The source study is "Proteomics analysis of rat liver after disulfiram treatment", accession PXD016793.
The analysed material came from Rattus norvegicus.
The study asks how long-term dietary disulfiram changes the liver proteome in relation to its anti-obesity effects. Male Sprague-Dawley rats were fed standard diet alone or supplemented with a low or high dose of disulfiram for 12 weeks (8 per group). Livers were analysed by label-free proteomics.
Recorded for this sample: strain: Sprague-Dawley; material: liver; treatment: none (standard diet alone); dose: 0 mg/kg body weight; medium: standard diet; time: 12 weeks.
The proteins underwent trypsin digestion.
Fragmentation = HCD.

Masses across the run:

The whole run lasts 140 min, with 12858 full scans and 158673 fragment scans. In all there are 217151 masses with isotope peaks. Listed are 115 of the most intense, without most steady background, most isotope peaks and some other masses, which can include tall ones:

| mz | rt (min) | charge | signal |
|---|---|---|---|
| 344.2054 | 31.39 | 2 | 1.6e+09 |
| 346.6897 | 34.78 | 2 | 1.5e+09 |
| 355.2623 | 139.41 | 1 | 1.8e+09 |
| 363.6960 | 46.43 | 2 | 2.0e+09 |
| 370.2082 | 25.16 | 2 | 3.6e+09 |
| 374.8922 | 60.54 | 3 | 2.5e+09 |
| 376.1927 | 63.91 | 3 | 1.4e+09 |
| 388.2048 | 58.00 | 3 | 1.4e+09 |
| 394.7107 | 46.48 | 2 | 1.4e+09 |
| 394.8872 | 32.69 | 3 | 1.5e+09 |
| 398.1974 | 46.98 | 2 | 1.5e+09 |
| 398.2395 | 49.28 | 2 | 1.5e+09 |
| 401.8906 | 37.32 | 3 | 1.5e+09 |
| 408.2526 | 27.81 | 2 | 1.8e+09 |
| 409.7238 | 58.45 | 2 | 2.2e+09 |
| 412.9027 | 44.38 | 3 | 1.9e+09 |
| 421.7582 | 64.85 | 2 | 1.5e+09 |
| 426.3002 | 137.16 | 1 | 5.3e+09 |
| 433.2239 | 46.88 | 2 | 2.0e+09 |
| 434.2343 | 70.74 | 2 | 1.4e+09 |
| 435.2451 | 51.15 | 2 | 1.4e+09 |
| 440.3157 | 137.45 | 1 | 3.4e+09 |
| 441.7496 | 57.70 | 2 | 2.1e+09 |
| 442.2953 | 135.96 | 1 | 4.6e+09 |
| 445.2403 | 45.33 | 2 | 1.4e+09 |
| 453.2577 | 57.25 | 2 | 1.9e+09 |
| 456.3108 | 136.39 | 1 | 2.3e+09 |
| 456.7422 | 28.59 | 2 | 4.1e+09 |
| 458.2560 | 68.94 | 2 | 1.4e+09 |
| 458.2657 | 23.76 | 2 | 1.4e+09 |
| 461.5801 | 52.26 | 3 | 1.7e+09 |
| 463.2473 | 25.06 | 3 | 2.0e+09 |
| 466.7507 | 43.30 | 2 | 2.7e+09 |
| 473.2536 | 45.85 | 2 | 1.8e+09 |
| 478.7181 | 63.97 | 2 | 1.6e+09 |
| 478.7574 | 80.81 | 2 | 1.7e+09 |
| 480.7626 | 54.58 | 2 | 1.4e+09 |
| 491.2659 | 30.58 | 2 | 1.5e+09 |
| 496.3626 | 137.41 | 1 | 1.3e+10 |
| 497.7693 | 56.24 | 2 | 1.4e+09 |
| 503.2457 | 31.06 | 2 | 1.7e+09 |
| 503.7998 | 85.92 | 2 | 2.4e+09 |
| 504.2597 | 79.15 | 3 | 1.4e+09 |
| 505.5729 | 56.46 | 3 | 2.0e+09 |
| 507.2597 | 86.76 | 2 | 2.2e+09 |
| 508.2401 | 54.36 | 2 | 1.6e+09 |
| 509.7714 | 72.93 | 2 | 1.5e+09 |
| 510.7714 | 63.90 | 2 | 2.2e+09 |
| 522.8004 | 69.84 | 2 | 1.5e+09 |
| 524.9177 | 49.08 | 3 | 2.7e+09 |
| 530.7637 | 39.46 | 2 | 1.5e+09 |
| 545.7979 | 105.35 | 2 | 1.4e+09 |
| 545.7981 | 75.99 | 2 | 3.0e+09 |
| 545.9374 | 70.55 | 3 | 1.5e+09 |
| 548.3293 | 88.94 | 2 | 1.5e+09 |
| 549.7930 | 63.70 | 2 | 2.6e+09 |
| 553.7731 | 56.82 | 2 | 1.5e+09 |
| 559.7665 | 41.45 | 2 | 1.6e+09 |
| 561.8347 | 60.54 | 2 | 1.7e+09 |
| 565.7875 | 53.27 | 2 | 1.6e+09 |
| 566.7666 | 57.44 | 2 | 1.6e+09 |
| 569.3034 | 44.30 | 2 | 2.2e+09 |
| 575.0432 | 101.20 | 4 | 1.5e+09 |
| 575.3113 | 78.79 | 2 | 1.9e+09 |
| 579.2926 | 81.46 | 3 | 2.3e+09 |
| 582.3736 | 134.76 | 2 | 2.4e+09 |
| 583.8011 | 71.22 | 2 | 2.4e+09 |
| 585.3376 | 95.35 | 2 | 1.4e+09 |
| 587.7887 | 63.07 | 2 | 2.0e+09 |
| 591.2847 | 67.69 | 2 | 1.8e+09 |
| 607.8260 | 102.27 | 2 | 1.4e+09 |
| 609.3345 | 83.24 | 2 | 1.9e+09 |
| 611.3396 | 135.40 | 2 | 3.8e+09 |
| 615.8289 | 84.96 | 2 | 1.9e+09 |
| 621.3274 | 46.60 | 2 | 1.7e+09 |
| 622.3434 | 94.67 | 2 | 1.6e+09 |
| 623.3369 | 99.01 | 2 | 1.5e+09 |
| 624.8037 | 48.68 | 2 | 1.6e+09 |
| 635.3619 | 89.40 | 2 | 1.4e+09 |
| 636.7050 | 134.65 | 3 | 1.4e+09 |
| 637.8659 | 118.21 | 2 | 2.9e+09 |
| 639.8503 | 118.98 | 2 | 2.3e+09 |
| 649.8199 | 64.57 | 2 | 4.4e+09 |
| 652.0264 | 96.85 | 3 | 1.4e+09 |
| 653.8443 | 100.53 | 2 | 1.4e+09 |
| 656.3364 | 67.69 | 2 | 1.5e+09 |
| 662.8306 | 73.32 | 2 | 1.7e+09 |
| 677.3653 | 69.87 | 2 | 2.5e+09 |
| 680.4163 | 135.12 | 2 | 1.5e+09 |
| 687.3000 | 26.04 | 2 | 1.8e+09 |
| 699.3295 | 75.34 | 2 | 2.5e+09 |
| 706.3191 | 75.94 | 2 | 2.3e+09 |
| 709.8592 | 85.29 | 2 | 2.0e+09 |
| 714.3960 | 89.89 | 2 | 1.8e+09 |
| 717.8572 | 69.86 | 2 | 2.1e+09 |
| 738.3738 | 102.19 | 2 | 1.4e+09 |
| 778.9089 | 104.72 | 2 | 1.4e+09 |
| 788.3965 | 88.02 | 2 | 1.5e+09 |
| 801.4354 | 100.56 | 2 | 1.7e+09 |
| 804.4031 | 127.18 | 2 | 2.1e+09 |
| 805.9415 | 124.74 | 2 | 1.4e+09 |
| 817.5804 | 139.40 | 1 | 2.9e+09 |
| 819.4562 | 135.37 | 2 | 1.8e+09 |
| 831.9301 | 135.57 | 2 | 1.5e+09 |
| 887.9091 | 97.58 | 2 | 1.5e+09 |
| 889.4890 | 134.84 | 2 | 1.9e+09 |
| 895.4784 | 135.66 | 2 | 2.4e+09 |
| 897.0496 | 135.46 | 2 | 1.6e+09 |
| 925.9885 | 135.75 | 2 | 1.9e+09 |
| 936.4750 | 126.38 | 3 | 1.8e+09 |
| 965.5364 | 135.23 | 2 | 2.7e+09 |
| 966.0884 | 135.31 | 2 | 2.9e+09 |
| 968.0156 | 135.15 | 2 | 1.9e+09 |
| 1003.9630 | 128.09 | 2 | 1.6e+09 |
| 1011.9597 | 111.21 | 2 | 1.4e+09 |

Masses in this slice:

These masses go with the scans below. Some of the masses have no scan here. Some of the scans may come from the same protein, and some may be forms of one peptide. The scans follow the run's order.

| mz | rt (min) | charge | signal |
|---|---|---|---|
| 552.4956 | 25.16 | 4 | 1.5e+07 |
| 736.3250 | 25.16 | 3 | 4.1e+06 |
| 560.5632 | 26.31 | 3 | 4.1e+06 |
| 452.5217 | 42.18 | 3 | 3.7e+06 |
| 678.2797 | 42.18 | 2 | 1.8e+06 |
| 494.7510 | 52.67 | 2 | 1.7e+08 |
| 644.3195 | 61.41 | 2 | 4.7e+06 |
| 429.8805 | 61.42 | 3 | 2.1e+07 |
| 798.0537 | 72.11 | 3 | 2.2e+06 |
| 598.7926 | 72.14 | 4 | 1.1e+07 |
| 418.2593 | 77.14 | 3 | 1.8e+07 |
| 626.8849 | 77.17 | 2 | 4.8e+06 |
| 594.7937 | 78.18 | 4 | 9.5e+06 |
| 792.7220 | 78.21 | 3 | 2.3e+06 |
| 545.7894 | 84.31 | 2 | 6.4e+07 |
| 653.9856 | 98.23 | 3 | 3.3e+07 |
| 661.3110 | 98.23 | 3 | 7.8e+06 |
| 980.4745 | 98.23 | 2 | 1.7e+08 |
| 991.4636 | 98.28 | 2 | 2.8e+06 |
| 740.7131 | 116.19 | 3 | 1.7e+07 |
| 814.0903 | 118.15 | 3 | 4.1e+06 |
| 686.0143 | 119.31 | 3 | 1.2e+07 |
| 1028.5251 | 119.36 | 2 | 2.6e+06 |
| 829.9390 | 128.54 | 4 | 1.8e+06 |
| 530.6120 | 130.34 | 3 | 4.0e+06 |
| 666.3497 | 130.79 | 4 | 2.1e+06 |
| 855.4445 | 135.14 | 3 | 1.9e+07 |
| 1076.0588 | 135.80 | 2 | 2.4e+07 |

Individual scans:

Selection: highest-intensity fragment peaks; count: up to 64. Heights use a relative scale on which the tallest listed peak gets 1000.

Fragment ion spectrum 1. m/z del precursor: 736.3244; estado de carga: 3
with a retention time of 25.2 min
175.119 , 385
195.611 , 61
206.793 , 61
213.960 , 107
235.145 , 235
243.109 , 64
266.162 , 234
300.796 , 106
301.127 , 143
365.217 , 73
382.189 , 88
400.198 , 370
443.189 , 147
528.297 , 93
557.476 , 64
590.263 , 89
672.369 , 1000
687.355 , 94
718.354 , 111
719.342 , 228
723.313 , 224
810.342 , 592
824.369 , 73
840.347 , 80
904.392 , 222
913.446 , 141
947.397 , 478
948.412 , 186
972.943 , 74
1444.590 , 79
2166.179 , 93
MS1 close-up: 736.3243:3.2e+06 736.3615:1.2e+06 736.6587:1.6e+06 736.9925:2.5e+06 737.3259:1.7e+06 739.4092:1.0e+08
Peptide candidates:
* VYHKEENSC[Carbamidomethyl]IHSSC[Carbamidomethyl]TAER (very likely)
Identified fragments: {"175.119": "y1", "235.145": "a2", "266.162": "internal HK", "382.189": "b3-H2O", "400.198": "b3", "528.297": "b4", "723.313": "y6", "810.342": "y7", "840.347": "y14 2+", "904.392": "y15 2+", "947.397": "y8"}

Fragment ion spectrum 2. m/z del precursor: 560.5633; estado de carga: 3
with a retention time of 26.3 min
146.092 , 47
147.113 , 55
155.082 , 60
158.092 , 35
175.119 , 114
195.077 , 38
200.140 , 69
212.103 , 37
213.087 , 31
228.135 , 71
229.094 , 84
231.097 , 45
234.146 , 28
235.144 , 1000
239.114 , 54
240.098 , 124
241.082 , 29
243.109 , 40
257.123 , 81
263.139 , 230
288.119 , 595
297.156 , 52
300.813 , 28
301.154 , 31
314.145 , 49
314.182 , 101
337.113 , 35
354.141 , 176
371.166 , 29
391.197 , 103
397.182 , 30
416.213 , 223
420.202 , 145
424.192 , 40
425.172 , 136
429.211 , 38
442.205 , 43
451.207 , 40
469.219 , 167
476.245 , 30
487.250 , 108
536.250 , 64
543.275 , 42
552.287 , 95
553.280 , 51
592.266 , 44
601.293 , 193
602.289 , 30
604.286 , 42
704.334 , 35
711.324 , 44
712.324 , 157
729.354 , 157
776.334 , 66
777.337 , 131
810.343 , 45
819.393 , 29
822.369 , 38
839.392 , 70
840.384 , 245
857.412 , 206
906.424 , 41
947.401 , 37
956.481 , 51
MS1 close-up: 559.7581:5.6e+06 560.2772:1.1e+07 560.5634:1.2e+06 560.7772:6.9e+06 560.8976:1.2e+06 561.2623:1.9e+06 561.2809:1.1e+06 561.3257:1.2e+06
Compared with scan 1, the neutral mass is about 527.28 Da lighter. Recurring here: that scan's y1, y7 and y8.
Peptide candidates:
* EENSC[Carbamidomethyl]IHSSC[Carbamidomethyl]TAER (very likely)
Identified fragments: {"158.092": "y1-NH3", "175.119": "y1", "231.097": "a2", "241.082": "b2-H2O", "476.245": "y4", "810.343": "y7", "947.401": "y8"}
Likely interfering peptide: SGASGGLSGGESR [z=2] - y3 391.197, y6 592.266, y9 819.393, y10 906.424

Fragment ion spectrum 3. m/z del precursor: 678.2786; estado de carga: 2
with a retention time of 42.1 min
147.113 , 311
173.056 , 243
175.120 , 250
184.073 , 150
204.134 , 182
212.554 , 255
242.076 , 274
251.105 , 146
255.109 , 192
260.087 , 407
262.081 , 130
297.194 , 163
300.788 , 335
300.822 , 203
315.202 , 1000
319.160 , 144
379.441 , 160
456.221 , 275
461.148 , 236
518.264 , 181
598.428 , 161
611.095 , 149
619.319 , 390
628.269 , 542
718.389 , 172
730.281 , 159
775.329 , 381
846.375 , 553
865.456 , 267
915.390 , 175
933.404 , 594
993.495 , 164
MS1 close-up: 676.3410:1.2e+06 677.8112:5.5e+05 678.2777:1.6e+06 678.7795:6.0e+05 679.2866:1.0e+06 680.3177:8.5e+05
Peptide candidates:
* DGSYSAFGDHDGK (near certain)
Identified fragments: {"147.113": "y1", "173.056": "b2", "204.134": "y2", "242.076": "b3-H2O", "260.087": "b3", "319.160": "y3", "456.221": "y4", "628.269": "y6", "775.329": "y7", "846.375": "y8", "915.390": "y9-H2O", "933.404": "y9"}

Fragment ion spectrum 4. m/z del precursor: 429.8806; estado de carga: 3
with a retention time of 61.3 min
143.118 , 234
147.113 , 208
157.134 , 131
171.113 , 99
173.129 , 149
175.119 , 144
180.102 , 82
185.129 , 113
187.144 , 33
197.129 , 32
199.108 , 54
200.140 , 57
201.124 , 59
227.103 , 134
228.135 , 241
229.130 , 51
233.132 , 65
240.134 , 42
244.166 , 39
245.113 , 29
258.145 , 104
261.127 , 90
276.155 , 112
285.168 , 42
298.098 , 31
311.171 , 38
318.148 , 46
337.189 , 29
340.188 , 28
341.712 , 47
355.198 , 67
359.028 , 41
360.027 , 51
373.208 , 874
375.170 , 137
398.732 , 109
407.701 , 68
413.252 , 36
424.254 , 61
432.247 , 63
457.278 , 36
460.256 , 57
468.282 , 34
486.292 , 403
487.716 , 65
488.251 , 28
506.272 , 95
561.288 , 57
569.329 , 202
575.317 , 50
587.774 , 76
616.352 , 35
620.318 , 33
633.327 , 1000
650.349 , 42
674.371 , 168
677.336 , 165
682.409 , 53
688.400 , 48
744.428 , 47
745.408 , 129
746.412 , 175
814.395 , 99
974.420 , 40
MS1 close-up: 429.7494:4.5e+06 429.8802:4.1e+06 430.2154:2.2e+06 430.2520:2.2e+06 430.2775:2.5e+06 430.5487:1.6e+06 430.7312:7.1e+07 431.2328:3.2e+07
Peptide candidates:
* ISLC[Carbamidomethyl]HGNPSFR (very likely)
Identified fragments: {"173.129": "a2", "175.119": "y1", "201.124": "b2", "407.701": "y7 2+", "487.716": "y8 2+", "506.272": "y4", "587.774": "y10 2+", "620.318": "y5", "677.336": "y6", "814.395": "y7", "974.420": "y8"}
Likely interfering peptide: GGIM[Oxidation]LPEK [z=2] - y1 147.113, b3 228.135, y2 276.155, y3 373.208, b4 375.170, y4 486.292, b5 488.251, y5 633.327, y6 746.412

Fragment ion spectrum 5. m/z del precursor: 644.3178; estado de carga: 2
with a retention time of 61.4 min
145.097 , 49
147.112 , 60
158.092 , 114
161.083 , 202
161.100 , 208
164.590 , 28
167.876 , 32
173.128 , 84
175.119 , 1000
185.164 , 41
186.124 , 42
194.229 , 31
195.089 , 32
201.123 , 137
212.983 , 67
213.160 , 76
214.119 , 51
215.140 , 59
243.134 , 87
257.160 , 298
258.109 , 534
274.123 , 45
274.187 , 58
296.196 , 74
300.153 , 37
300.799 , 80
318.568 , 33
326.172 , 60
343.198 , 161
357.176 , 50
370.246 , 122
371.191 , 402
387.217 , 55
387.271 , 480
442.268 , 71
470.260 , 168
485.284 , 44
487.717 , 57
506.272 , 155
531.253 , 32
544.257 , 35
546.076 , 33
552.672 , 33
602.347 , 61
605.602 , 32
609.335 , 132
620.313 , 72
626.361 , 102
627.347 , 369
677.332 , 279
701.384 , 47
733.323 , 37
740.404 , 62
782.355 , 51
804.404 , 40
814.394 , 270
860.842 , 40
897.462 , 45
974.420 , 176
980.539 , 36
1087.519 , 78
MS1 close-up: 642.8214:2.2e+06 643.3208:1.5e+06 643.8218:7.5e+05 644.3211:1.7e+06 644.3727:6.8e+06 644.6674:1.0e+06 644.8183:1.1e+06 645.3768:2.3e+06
The same neutral mass as scan 4, in a different charge state and at about the same time. The peaks in common include scan 4's b2, y1, y4, y5, y6, y7, y8 and y8 2+.
Peptide candidates:
* ISLC[Carbamidomethyl]HGNPSFR (near certain)
Identified fragments: {"158.092": "y1-NH3", "173.128": "a2", "175.119": "y1", "201.123": "b2", "296.196": "b3-H2O", "487.717": "y8 2+", "506.272": "y4", "544.257": "y9 2+", "620.313": "y5", "677.332": "y6", "782.355": "b7", "814.394": "y7", "974.420": "y8", "1087.519": "y9"}

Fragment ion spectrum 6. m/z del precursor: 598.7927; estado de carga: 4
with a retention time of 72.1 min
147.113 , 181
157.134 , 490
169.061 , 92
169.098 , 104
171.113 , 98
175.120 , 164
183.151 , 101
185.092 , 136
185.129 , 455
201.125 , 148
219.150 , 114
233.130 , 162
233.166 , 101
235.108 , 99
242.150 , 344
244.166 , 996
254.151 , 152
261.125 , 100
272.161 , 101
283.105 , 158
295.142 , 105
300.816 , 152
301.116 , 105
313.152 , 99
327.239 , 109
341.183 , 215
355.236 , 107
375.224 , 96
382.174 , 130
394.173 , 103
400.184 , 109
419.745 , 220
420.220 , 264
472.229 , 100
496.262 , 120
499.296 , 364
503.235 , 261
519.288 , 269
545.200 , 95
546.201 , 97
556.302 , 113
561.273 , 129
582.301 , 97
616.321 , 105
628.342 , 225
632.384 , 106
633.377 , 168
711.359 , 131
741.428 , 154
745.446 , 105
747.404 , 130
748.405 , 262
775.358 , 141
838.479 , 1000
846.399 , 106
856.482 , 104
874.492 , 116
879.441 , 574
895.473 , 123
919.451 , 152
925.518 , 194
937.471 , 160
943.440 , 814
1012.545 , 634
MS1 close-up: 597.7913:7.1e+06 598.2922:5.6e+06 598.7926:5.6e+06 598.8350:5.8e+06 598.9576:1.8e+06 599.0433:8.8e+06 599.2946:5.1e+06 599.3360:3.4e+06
Peptide candidates:
* HEVHLSFSPSQSLPASQTHM[Oxidation]R (very likely)
Identified fragments: {"175.120": "y1", "313.152": "b8 3+", "472.229": "y8 2+", "496.262": "y4-CH4SO", "503.235": "b4", "561.273": "b10 2+", "616.321": "b5", "711.359": "y6-CH4SO", "775.358": "y6", "846.399": "y7", "879.441": "y8-CH4SO", "919.451": "b8-H2O", "937.471": "b8", "943.440": "y8"}
Likely interfering peptide: ALSSPIEPVQR [z=2] - b2 185.129, b3 272.161, y5 628.342, y6 741.428, y7 838.479, y8 925.518, y9 1012.545

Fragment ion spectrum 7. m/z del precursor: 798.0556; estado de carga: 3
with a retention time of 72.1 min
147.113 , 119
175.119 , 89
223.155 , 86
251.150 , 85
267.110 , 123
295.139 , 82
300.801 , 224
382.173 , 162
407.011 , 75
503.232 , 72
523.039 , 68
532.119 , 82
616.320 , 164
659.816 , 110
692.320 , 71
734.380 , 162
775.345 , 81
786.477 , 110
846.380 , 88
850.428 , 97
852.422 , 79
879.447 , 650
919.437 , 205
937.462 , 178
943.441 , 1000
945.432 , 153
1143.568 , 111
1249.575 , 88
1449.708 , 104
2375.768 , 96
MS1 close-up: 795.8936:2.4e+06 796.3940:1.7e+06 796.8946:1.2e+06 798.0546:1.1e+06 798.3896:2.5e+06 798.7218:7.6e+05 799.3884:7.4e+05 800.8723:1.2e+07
Same neutral mass as scan 6, at another charge and at about the same time. The peaks in common include scan 6's b4, b5, b8, y1, y6, y7 and y8.
Peptide candidates:
* HEVHLSFSPSQSLPASQTHM[Oxidation]R (near certain)
Identified fragments: {"175.119": "y1", "223.155": "internal HL-CO", "251.150": "internal HL", "267.110": "b2", "503.232": "b4", "616.320": "b5", "659.816": "b12-H2O 2+", "775.345": "y6", "846.380": "y7", "850.428": "b7", "879.447": "y8-CH4SO", "919.437": "b8-H2O", "937.462": "b8", "943.441": "y8", "1143.568": "y10", "1249.575": "b11", "1449.708": "b13"}

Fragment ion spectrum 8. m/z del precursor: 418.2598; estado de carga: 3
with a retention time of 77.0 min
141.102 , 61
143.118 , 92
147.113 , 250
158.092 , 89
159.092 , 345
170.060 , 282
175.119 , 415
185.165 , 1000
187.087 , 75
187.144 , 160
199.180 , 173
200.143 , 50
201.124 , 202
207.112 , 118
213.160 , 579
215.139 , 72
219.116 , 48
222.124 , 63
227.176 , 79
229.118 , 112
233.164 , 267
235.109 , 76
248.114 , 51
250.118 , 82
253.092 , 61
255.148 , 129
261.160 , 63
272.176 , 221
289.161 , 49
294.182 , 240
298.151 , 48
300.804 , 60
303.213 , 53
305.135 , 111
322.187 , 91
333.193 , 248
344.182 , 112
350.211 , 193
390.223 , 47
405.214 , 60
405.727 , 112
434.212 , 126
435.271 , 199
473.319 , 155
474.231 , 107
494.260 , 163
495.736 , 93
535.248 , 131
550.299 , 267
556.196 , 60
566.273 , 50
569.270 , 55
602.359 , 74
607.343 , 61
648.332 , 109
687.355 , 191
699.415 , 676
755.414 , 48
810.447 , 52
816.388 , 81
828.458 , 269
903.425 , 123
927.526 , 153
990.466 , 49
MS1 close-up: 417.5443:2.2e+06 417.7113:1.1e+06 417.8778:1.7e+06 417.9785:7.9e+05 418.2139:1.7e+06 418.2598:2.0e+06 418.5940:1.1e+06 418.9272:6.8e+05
Peptide candidates:
* VLIVEPEGIKR (near certain)
Identified fragments: {"158.092": "y1-NH3", "175.119": "y1", "185.165": "a2", "213.160": "b2", "303.213": "y2", "350.211": "y6 2+", "405.727": "y7-H2O 2+", "473.319": "y4", "602.359": "y5", "699.415": "y6", "810.447": "y7-H2O", "828.458": "y7", "927.526": "y8"}
Likely interfering peptide: IFSSEHDIFR [z=3] - b2 261.160, y2 322.187, y3 435.271, y4 550.299, y5 687.355, y8 990.466

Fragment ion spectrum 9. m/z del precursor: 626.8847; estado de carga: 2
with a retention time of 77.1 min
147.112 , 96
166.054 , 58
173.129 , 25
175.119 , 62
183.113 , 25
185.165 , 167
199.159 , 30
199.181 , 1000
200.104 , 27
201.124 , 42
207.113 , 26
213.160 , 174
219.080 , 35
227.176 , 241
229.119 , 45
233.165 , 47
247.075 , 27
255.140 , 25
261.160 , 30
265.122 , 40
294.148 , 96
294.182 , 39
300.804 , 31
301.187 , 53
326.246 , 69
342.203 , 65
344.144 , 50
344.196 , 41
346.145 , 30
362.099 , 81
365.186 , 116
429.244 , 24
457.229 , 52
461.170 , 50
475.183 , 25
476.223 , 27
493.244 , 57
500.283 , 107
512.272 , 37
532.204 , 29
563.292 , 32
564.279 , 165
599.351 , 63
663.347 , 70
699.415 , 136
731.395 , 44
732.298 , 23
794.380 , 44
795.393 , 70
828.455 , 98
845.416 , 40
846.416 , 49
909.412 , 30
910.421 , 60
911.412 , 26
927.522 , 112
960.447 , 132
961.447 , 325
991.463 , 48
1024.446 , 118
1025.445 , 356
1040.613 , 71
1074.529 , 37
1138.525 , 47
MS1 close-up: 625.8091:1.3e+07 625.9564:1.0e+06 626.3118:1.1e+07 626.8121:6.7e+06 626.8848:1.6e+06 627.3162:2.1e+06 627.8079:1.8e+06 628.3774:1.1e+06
The same neutral mass as scan 8, at another charge and at about the same time. Recurring here: that scan's b2, y1, y6, y7 and y8.
Peptide candidates:
* VLIVEPEGIKR (near certain)
Identified fragments: {"175.119": "y1", "185.165": "a2", "213.160": "b2", "326.246": "b3", "699.415": "y6", "828.455": "y7", "927.522": "y8", "1040.613": "y9"}
Likely interfering peptide: LIDDMVAQAM[Oxidation]K [z=2] - y1 147.112, b2 227.176, y2 294.148, b3 342.203, y3 365.186, b4 457.229, y4 493.244, y5 564.279, y6 663.347, y8 909.412, y9 1024.446

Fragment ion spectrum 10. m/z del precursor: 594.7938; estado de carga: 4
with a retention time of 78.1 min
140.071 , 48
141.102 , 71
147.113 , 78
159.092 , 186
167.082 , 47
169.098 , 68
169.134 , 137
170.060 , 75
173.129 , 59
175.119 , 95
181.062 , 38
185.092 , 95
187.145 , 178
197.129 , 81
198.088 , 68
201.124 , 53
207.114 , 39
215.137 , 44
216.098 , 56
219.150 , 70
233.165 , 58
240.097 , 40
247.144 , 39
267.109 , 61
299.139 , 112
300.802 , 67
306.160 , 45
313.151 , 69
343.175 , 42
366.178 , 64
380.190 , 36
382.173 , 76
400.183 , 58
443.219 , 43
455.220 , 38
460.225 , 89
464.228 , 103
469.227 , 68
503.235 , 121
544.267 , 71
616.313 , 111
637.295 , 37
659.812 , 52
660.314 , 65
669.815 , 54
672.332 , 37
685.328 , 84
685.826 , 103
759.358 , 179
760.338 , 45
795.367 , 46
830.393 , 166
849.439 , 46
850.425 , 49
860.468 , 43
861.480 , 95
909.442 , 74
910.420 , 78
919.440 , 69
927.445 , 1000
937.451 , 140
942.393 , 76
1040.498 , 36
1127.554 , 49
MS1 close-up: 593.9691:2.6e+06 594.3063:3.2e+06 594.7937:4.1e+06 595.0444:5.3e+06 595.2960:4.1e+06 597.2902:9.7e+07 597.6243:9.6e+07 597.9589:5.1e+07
Against scan 6, this peptide measures about 16.00 Da lighter. Shared peaks include that scan's b4, b5, b8, b8 3+ and y1. Moved by the same mass, divided by the ion's charge: scan 6's y6 to 759.358, y7 to 830.393, y8 to 927.445, y8 2+ to 464.228.
Peptide candidates:
* HEVHLSFSPSQSLPASQTHMR (near certain)
Identified fragments: {"141.102": "internal PA-CO", "167.082": "internal SP-H2O", "169.098": "internal PA", "173.129": "internal LS-CO", "175.119": "y1", "185.092": "internal SP", "198.088": "internal SQ-H2O", "201.124": "internal LS", "216.098": "internal SQ", "267.109": "b2", "306.160": "y2", "313.151": "b8 3+", "343.175": "b6-H2O 2+", "366.178": "b3", "400.183": "internal SPSQ", "443.219": "y3", "455.220": "y8-H2O 2+", "460.225": "b8-H2O 2+", "464.228": "y8 2+", "469.227": "b8 2+", "503.235": "b4", "544.267": "y4", "616.313": "b5", "659.812": "b12-H2O 2+", "660.314": "b12-NH3 2+", "672.332": "y5", "759.358": "y6", "830.393": "y7", "850.425": "b7", "909.442": "y8-H2O", "910.420": "y8-NH3", "919.440": "b8-H2O", "927.445": "y8", "937.451": "b8", "1127.554": "y10"}

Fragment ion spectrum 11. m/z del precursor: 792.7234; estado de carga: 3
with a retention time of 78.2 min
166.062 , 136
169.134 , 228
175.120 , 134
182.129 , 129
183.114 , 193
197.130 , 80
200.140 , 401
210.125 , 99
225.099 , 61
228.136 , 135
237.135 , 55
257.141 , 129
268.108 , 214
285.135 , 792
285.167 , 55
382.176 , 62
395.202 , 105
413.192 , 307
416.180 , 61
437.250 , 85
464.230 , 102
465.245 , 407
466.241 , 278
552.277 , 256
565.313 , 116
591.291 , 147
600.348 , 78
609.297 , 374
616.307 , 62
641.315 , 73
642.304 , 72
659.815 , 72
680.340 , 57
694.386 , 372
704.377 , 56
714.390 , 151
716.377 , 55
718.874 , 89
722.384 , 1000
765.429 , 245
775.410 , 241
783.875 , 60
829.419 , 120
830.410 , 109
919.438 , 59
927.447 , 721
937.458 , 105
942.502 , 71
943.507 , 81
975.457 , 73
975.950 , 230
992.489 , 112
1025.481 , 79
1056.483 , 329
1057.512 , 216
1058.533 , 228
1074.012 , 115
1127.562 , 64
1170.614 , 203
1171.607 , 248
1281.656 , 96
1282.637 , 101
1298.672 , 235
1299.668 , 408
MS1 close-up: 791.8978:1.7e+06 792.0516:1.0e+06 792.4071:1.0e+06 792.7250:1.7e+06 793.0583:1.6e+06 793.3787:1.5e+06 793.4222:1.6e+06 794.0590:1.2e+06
The same neutral mass as scan 10, in a different charge state and at about the same time. Shared peaks include scan 10's b8, y1, y7, y8, y8 2+ and y10.
Peptide candidates:
* HEVHLSFSPSQSLPASQTHMR (very likely)
Identified fragments: {"175.120": "y1", "464.230": "y8 2+", "552.277": "b10-H2O 2+", "616.307": "b11-H2O 2+", "659.815": "b12-H2O 2+", "830.410": "y7", "919.438": "b8-H2O", "927.447": "y8", "937.458": "b8", "1127.562": "y10"}

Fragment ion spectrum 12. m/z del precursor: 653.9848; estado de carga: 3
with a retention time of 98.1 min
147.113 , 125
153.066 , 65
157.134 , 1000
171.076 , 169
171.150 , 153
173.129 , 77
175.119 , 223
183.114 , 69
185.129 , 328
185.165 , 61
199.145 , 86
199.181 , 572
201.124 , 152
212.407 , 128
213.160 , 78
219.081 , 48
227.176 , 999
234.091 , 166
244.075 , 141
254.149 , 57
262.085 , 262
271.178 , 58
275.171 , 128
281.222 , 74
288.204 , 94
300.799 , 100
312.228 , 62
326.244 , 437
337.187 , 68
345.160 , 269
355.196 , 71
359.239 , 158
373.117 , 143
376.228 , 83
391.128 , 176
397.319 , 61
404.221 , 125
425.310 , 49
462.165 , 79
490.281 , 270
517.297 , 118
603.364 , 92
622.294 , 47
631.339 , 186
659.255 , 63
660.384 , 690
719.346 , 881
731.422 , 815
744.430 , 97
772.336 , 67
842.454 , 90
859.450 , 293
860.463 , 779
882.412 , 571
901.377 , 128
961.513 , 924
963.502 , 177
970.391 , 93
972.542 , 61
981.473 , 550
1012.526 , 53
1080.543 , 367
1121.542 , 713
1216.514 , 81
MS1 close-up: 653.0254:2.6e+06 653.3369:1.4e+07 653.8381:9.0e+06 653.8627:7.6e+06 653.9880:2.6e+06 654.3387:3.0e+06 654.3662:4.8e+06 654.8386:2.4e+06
Peptide candidates:
* LPSSEEEESLDINIEGAK (very likely)
Identified fragments: {"147.113": "y1", "201.124": "y2-NH3", "275.171": "y3", "517.297": "y5", "631.339": "y6", "744.430": "y7", "772.336": "b7", "859.450": "y8", "901.377": "b8", "970.391": "b9-H2O", "972.542": "y9", "1216.514": "b11"}

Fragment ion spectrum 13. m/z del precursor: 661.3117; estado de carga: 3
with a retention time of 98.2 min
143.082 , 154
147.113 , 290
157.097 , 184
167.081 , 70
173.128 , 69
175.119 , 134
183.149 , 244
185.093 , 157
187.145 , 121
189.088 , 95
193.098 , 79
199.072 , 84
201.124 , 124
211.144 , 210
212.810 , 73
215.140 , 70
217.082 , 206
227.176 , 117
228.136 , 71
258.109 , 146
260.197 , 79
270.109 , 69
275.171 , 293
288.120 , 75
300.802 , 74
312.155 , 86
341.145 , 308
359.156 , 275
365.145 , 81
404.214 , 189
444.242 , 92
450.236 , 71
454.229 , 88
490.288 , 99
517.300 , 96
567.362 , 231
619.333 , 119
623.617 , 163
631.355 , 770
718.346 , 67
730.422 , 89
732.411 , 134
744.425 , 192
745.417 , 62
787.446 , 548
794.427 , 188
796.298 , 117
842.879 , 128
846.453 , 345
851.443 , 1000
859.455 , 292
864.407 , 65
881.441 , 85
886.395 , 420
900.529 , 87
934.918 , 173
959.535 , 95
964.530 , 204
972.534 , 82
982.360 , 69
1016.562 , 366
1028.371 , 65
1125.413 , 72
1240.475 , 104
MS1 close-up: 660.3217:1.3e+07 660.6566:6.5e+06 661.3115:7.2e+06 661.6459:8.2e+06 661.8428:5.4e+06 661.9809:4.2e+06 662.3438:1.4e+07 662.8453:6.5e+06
Against scan 12, this peptide measures about 21.98 Da heavier. Shared peaks include that scan's y1, y3, y5, y7, y8 and y9.
Peptide candidates:
* LPSSEEEESLDINIEGAK with a sodium ion in place of a proton (+21.982 Da) (unlocalised) (very likely)
Identified fragments: {"147.113": "y1", "183.149": "a2", "201.124": "y2-NH3", "211.144": "b2", "258.109": "internal EGA", "275.171": "y3", "404.214": "y4", "517.300": "y5", "623.617": "y17 3+", "744.425": "y7", "842.879": "y15 2+", "859.455": "y8", "886.395": "y16 2+", "934.918": "y17 2+", "972.534": "y9"}

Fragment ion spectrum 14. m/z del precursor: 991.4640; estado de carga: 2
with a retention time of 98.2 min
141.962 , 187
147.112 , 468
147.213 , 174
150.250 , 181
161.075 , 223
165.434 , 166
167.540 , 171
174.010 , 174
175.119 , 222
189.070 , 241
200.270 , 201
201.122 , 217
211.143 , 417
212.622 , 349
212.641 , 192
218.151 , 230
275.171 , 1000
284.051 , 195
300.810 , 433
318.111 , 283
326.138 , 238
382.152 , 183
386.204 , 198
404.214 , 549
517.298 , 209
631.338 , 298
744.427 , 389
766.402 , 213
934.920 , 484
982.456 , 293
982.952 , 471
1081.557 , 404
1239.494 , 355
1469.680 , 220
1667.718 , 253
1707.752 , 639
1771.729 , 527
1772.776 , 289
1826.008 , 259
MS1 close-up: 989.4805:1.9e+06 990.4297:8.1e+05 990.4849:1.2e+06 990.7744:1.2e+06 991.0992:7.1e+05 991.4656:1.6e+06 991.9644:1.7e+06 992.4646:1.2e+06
Same neutral mass as scan 13, at another charge and at about the same time. A modification may sit on another residue here, which would move the fragments between the two sites. The peaks in common include that scan's b2, y1, y3, y4, y5, y7 and y17 2+.
Peptide candidates:
* LPSSEEEESLDINIEGAK with a sodium ion in place of a proton (+21.982 Da); the site is not settled (very likely)
Identified fragments: {"147.112": "y1", "201.122": "y2-NH3", "211.143": "b2", "218.151": "y2", "275.171": "y3", "386.204": "y4-H2O", "404.214": "y4", "517.298": "y5", "631.338": "y6", "744.427": "y7", "934.920": "y17 2+", "982.456": "precursor-H2O 2+", "982.952": "precursor-NH3 2+", "1081.557": "y10", "1667.718": "y15-NH3", "1707.752": "b15"}

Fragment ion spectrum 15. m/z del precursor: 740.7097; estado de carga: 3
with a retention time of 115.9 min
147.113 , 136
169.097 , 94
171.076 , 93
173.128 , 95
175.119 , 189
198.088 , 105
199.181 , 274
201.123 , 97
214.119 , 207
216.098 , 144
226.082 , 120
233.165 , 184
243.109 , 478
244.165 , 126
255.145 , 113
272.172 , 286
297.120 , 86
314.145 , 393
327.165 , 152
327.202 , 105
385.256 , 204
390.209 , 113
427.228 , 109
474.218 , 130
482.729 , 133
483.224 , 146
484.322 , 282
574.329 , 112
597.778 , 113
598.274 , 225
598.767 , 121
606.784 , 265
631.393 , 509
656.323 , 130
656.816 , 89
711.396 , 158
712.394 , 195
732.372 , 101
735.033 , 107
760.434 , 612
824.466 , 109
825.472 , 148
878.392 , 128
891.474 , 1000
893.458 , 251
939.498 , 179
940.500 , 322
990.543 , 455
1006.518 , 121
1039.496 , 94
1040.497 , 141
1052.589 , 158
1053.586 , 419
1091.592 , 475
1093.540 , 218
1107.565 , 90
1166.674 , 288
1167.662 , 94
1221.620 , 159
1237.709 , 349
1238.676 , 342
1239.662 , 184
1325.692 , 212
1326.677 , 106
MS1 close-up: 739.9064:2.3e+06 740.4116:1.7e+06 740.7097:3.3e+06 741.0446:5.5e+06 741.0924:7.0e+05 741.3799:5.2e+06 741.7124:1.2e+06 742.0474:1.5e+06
Peptide candidates:
* QSGVKEEHSFTVMEFVLPR (near certain)
Identified fragments: {"173.128": "internal TV-CO", "175.119": "y1", "198.088": "b2-H2O", "201.123": "internal TV", "216.098": "b2", "255.145": "y2-NH3", "272.172": "y2", "385.256": "y3", "482.729": "b9-H2O 2+", "483.224": "b9-NH3 2+", "484.322": "y4", "606.784": "b11-H2O 2+", "631.393": "y5", "656.323": "b12-H2O 2+", "656.816": "b12-NH3 2+", "735.033": "precursor-NH3 3+", "760.434": "y6", "878.392": "b8-NH3", "891.474": "y7", "990.543": "y8", "1091.592": "y9", "1325.692": "y11"}

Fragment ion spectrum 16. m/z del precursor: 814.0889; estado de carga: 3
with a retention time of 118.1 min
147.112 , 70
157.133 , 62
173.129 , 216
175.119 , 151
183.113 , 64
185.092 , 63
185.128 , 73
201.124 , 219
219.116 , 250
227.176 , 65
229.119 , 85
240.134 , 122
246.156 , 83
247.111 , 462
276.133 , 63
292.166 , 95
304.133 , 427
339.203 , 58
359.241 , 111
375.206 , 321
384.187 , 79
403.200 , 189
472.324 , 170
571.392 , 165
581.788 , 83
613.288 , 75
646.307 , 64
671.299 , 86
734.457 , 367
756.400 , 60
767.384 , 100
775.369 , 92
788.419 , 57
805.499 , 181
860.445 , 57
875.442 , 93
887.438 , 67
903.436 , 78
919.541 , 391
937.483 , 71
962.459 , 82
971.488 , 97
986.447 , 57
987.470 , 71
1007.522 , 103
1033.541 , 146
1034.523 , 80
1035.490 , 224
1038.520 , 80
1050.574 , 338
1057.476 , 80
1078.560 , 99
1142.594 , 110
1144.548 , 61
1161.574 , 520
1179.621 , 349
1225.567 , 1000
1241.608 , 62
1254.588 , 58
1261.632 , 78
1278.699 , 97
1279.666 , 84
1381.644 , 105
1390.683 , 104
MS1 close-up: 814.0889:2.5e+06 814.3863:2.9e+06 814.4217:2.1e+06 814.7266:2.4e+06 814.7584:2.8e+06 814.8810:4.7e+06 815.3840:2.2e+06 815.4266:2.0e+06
Peptide candidates:
* SLYKPQASSAEVEMNAYVILAR (near certain)
Identified fragments: {"173.129": "a2", "175.119": "y1", "183.113": "b2-H2O", "201.124": "b2", "246.156": "y2", "359.241": "y3", "384.187": "internal PQAS", "472.324": "y4", "571.392": "y5", "581.788": "b11 2+", "734.457": "y6", "788.419": "b7", "805.499": "y7", "919.541": "y8", "1033.541": "b10", "1050.574": "y9", "1144.548": "b11-H2O", "1179.621": "y10", "1261.632": "b12", "1278.699": "y11", "1390.683": "b13"}
Likely interfering peptide: M[Oxidation]VGVPAAFDMM[Oxidation]LTGR [z=2] - b2 247.111, b3 304.133, b4 403.200, y8 986.447, y9 1057.476, y11 1225.567

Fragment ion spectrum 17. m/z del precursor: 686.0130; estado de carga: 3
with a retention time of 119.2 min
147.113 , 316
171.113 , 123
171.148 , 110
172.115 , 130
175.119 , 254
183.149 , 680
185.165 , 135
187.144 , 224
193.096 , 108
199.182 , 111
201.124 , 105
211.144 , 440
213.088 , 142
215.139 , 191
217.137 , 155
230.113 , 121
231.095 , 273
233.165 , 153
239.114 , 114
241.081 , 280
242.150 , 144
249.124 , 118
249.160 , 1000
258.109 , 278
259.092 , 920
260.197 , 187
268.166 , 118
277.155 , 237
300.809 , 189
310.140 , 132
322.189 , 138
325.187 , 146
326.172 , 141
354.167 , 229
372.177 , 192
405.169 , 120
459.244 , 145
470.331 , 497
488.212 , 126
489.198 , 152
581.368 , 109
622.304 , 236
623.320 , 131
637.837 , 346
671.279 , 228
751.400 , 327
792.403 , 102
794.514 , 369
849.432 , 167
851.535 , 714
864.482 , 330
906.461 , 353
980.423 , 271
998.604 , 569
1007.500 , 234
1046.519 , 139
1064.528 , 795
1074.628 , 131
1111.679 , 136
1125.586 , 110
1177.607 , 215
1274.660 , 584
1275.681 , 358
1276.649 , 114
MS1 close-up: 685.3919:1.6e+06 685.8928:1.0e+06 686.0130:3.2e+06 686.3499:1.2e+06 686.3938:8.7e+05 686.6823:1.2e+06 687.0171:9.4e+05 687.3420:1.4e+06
Peptide candidates:
* YLQEFTPLGTGGGLYHFR (near certain)
Identified fragments: {"175.119": "y1", "249.160": "a2", "268.166": "internal PLG", "277.155": "b2", "322.189": "y2", "459.244": "y3", "622.304": "y4", "637.837": "y12 2+", "792.403": "y6", "849.432": "y7", "906.461": "y8", "1007.500": "y9", "1046.519": "y10-H2O", "1064.528": "y10", "1177.607": "y11", "1274.660": "y12"}

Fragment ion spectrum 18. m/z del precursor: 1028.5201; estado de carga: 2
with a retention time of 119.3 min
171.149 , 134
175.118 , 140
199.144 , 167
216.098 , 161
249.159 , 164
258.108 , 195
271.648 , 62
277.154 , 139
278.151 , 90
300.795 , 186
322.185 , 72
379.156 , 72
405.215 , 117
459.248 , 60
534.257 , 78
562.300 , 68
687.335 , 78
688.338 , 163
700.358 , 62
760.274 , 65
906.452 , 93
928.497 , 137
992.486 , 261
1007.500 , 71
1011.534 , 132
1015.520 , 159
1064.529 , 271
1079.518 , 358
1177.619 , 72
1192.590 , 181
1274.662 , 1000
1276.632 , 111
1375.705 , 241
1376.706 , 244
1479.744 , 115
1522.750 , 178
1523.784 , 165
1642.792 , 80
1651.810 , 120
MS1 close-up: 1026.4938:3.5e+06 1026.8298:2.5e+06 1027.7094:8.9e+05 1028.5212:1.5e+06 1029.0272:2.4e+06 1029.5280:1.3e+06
Same neutral mass as scan 17, in a different charge state and at about the same time. The peaks in common include that scan's y1, y2, y3, y8, y9, y10, y11 and y12.
Peptide candidates:
* YLQEFTPLGTGGGLYHFR (near certain)
Identified fragments: {"175.118": "y1", "216.098": "internal GTG", "249.159": "a2", "258.108": "internal QE", "277.154": "b2", "322.185": "y2", "405.215": "b3", "459.248": "y3", "534.257": "b4", "906.452": "y8", "1007.500": "y9", "1064.529": "y10", "1177.619": "y11", "1274.662": "y12", "1375.705": "y13", "1376.706": "y13 isotope", "1651.810": "y15"}
Likely interfering peptide: VVSQYSSLLSPM[Oxidation]SVNAVMK [z=2] - b2 199.144, y2 278.151, y5 562.300, y9 992.486, y10 1079.518, y14 1479.744

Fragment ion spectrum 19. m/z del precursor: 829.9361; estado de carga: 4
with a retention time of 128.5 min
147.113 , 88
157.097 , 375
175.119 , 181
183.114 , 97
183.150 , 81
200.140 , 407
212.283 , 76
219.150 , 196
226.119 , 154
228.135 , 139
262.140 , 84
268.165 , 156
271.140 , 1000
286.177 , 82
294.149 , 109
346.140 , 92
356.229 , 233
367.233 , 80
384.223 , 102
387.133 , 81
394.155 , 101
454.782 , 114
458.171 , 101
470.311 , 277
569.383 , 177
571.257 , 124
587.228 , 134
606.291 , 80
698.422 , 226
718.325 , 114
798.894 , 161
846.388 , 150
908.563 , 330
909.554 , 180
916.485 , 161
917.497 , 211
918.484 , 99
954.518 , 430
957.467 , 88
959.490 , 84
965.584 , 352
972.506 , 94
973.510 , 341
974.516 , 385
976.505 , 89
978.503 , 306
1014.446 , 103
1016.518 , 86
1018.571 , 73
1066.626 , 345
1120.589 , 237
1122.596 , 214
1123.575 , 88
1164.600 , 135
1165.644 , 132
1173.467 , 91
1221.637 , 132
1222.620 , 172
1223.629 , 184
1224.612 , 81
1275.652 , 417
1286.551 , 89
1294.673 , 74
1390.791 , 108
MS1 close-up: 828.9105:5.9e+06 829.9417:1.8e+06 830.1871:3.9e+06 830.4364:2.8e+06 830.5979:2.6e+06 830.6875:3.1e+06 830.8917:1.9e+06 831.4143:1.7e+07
Peptide candidates:
* GVNIGGAGSYIYEKPPTEAPQVTGPIEVPVVR and a sodium ion in place of a proton (+21.982 Da), position not fixed by the fragments (toss-up)
Identified fragments: {"157.097": "b2", "175.119": "y1", "200.140": "internal NI-CO", "226.119": "internal PQ", "228.135": "internal NI", "268.165": "internal GPI", "271.140": "b3", "356.229": "y3-NH3", "384.223": "b4", "454.782": "y8 2+", "470.311": "y4", "569.383": "y5", "698.422": "y6", "908.563": "y8", "954.518": "y18 2+", "959.490": "y27 3+", "965.584": "y9", "978.503": "y28 3+", "1018.571": "y19 2+", "1066.626": "y10", "1164.600": "y21 2+", "1390.791": "y13"}

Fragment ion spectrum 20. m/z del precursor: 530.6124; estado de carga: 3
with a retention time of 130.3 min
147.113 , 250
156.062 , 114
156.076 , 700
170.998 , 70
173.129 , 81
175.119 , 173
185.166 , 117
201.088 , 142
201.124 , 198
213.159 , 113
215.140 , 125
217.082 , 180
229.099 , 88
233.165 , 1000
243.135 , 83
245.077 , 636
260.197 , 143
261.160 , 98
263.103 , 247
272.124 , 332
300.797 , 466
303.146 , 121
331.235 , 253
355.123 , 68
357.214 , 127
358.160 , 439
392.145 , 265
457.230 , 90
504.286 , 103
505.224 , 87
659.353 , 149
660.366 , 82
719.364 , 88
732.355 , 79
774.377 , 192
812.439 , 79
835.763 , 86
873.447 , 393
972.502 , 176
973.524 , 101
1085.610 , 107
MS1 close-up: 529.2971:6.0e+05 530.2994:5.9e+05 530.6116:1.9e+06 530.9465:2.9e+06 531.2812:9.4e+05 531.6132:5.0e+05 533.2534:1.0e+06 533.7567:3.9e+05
Peptide candidates:
* LFDELVVDKDLFH (near certain)
Identified fragments: {"156.076": "y1", "233.165": "a2", "261.160": "b2", "303.146": "y2", "357.214": "internal KDL", "358.160": "internal DEL", "392.145": "internal FDE", "457.230": "internal DELV", "504.286": "internal KDLF", "505.224": "b4", "659.353": "y5", "774.377": "y6", "873.447": "y7", "972.502": "y8", "1085.610": "y9"}

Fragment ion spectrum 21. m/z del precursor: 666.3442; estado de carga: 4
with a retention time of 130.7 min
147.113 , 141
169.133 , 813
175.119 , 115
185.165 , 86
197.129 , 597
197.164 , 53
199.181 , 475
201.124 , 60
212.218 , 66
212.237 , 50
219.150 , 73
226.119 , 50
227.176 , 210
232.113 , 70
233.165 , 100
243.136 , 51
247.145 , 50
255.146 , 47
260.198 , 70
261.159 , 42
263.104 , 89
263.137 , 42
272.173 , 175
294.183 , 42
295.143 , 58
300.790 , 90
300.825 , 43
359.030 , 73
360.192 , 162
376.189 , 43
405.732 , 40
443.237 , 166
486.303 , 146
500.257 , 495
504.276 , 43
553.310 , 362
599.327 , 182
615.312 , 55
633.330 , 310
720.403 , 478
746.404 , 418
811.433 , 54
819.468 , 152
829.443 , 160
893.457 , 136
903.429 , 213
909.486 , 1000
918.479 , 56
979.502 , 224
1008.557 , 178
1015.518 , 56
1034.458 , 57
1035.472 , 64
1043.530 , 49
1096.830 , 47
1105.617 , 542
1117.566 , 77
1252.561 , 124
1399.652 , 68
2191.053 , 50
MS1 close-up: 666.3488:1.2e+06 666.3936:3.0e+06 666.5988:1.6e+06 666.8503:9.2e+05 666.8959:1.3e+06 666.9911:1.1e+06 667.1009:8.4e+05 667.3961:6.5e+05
Peptide candidates:
* KLFDEPVVDKDLFHC[Carbamidomethyl]VSFTIPR (very likely)
Identified fragments: {"175.119": "y1", "255.146": "y2-NH3", "272.173": "y2", "376.189": "internal LFD", "486.303": "y4", "504.276": "b4", "615.312": "b15 3+", "633.330": "b5", "720.403": "y6", "811.433": "b7-H2O", "819.468": "y7", "829.443": "b7", "979.502": "y8", "1015.518": "b17 2+", "1043.530": "b9"}
Likely interfering peptide: RLDM[Oxidation]ELEMAFFVGPGNR [z=3] - y4 443.237, y5 500.257, y6 599.327, y8 893.457, b7 903.429, b8 1034.458, b10 1252.561

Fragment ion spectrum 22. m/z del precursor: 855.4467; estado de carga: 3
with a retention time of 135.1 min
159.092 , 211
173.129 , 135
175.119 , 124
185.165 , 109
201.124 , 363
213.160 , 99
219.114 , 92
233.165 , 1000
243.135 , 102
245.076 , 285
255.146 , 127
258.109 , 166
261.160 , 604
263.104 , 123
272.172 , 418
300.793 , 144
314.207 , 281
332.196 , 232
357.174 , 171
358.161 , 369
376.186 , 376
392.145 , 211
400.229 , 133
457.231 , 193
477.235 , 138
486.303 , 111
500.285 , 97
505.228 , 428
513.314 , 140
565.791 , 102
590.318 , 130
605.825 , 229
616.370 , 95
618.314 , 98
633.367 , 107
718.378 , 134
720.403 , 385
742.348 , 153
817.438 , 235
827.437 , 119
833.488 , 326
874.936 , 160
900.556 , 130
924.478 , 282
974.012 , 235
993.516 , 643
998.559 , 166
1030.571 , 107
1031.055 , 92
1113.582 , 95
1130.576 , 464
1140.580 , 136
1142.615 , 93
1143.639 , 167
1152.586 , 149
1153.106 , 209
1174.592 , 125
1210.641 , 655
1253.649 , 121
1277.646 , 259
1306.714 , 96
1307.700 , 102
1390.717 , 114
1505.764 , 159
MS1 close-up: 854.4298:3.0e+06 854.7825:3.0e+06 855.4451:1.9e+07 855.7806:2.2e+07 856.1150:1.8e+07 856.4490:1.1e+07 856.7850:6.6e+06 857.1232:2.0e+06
Compared with scan 20, this peptide measures about 974.50 Da heavier. The peaks in common include scan 20's b2 and b4. Moved by the same mass: scan 20's y1 to 1130.576 (y9 here), y2 to 1277.646 (y10 here).
Peptide candidates:
* LFDELVVDKDLFHC[Carbamidomethyl]LSFTIPR (near certain)
Identified fragments: {"173.129": "internal LS-CO", "175.119": "y1", "185.165": "internal LV-CO", "201.124": "internal LS", "213.160": "internal LV", "233.165": "a2", "243.135": "internal EL", "245.076": "internal DE", "255.146": "y2-NH3", "261.160": "b2", "263.104": "internal FD", "272.172": "y2", "358.161": "internal DEL", "376.186": "b3", "392.145": "internal FDE", "457.231": "internal DELV", "477.235": "a4", "486.303": "y4", "505.228": "b4", "565.791": "y9 2+", "590.318": "a5", "618.314": "b5", "633.367": "y5", "720.403": "y6", "833.488": "y7", "874.936": "y14 2+", "924.478": "y15 2+", "974.012": "y16 2+", "993.516": "y8", "1130.576": "y9", "1152.586": "y19 2+", "1174.592": "b10", "1277.646": "y10", "1390.717": "y11", "1505.764": "y12"}

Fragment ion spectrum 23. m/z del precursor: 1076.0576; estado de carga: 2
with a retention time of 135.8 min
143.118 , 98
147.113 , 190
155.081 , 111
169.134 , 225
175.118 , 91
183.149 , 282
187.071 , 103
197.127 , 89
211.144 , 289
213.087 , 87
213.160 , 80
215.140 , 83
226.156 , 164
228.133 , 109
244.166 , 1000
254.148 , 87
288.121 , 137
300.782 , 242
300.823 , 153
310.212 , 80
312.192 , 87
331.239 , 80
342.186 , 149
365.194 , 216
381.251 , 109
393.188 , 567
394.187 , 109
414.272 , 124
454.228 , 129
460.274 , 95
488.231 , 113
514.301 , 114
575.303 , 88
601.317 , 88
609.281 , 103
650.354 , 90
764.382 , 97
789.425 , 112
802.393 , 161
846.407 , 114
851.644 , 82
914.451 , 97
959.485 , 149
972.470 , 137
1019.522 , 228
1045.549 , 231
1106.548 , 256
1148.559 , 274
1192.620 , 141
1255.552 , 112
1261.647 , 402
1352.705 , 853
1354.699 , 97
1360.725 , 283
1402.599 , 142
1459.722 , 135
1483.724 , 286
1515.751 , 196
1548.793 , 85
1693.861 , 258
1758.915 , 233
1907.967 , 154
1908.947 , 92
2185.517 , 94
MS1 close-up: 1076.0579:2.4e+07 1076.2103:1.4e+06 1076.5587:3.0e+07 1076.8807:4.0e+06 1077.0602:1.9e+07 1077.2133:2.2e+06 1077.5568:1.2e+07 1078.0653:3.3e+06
Peptide candidates:
* [Formyl]-NLHPLNELFPLAYIEDPK (likely)
Identified fragments: {"147.113": "y1", "226.156": "y2-H2O", "228.133": "a2", "244.166": "y2", "365.194": "a3", "393.188": "b3", "454.228": "internal PLNE", "488.231": "y4", "601.317": "y5", "764.382": "y6", "846.407": "b7", "959.485": "b8", "1045.549": "y9", "1106.548": "b9", "1192.620": "y10", "1548.793": "y13", "1758.915": "y15", "1907.967": "b16"}

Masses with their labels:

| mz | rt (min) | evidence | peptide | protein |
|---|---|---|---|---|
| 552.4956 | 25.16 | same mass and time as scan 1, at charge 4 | VYHKEENSC[Carbamidomethyl]IHSSC[Carbamidomethyl]TAER | a variant or close relative of Mug1 |
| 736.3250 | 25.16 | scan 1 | VYHKEENSC[Carbamidomethyl]IHSSC[Carbamidomethyl]TAER | a variant or close relative of Mug1 |
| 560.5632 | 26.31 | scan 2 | EENSC[Carbamidomethyl]IHSSC[Carbamidomethyl]TAER | a variant or close relative of Mug1 |
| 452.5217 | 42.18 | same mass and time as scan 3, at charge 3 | DGSYSAFGDHDGK | a variant or close relative of Mug1 |
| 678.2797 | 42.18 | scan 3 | DGSYSAFGDHDGK | a variant or close relative of Mug1 |
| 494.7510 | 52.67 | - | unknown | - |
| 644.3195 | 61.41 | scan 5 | ISLC[Carbamidomethyl]HGNPSFR | a variant or close relative of Mug1 |
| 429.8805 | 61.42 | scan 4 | ISLC[Carbamidomethyl]HGNPSFR | a variant or close relative of Mug1 |
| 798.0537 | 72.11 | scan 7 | HEVHLSFSPSQSLPASQTHM[Oxidation]R | a variant or close relative of Mug1 |
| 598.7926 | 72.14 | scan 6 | HEVHLSFSPSQSLPASQTHM[Oxidation]R | a variant or close relative of Mug1 |
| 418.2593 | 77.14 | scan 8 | VLIVEPEGIKR | a variant or close relative of Mug1 |
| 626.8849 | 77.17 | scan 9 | VLIVEPEGIKR | a variant or close relative of Mug1 |
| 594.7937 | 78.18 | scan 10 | HEVHLSFSPSQSLPASQTHMR | a variant or close relative of Mug1 |
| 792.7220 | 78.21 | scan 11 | HEVHLSFSPSQSLPASQTHMR | a variant or close relative of Mug1 |
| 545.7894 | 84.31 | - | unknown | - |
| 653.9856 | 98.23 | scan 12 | LPSSEEEESLDINIEGAK | Mug1 (or a close relative) |
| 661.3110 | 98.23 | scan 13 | LPSSEEEESLDINIEGAK and a sodium ion in place of a proton (+21.982 Da), position not fixed by the fragments | Mug1 (or a close relative) |
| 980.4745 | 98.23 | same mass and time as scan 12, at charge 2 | LPSSEEEESLDINIEGAK | Mug1 (or a close relative) |
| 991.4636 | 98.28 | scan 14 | LPSSEEEESLDINIEGAK, carrying a sodium ion in place of a proton (+21.982 Da) at an undetermined site | Mug1 (or a close relative) |
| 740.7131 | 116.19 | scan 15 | QSGVKEEHSFTVMEFVLPR | Mug1 (or a close relative) |
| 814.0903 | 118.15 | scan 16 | SLYKPQASSAEVEMNAYVILAR | a variant or close relative of Mug1 |
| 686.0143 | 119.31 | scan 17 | YLQEFTPLGTGGGLYHFR | Gmppa |
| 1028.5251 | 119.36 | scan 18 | YLQEFTPLGTGGGLYHFR | Gmppa |
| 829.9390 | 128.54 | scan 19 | GVNIGGAGSYIYEKPPTEAPQVTGPIEVPVVR with a sodium ion in place of a proton (+21.982 Da) (unlocalised) (only a guess) | Crip2, if the peptide is right |
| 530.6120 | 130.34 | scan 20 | LFDELVVDKDLFH | Mug1 (or a close relative) |
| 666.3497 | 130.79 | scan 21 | KLFDEPVVDKDLFHC[Carbamidomethyl]VSFTIPR | a variant or close relative of Mug1 |
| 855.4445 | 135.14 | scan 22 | LFDELVVDKDLFHC[Carbamidomethyl]LSFTIPR | Mug1 |
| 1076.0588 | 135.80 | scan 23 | [Formyl]-NLHPLNELFPLAYIEDPK (uncertain) | Mug1 (or a close relative), if the peptide is right |

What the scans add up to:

- Scans 1, 2, 3, 4, 5, 6, 7, 8, 9, 10, 11, 12, 13, 14, 15, 16, 20, 21 and 22: 12 peptides of Murinoglobulin-1 (Mug1, Q03626) or of its close relatives. Scan 23 may belong here too.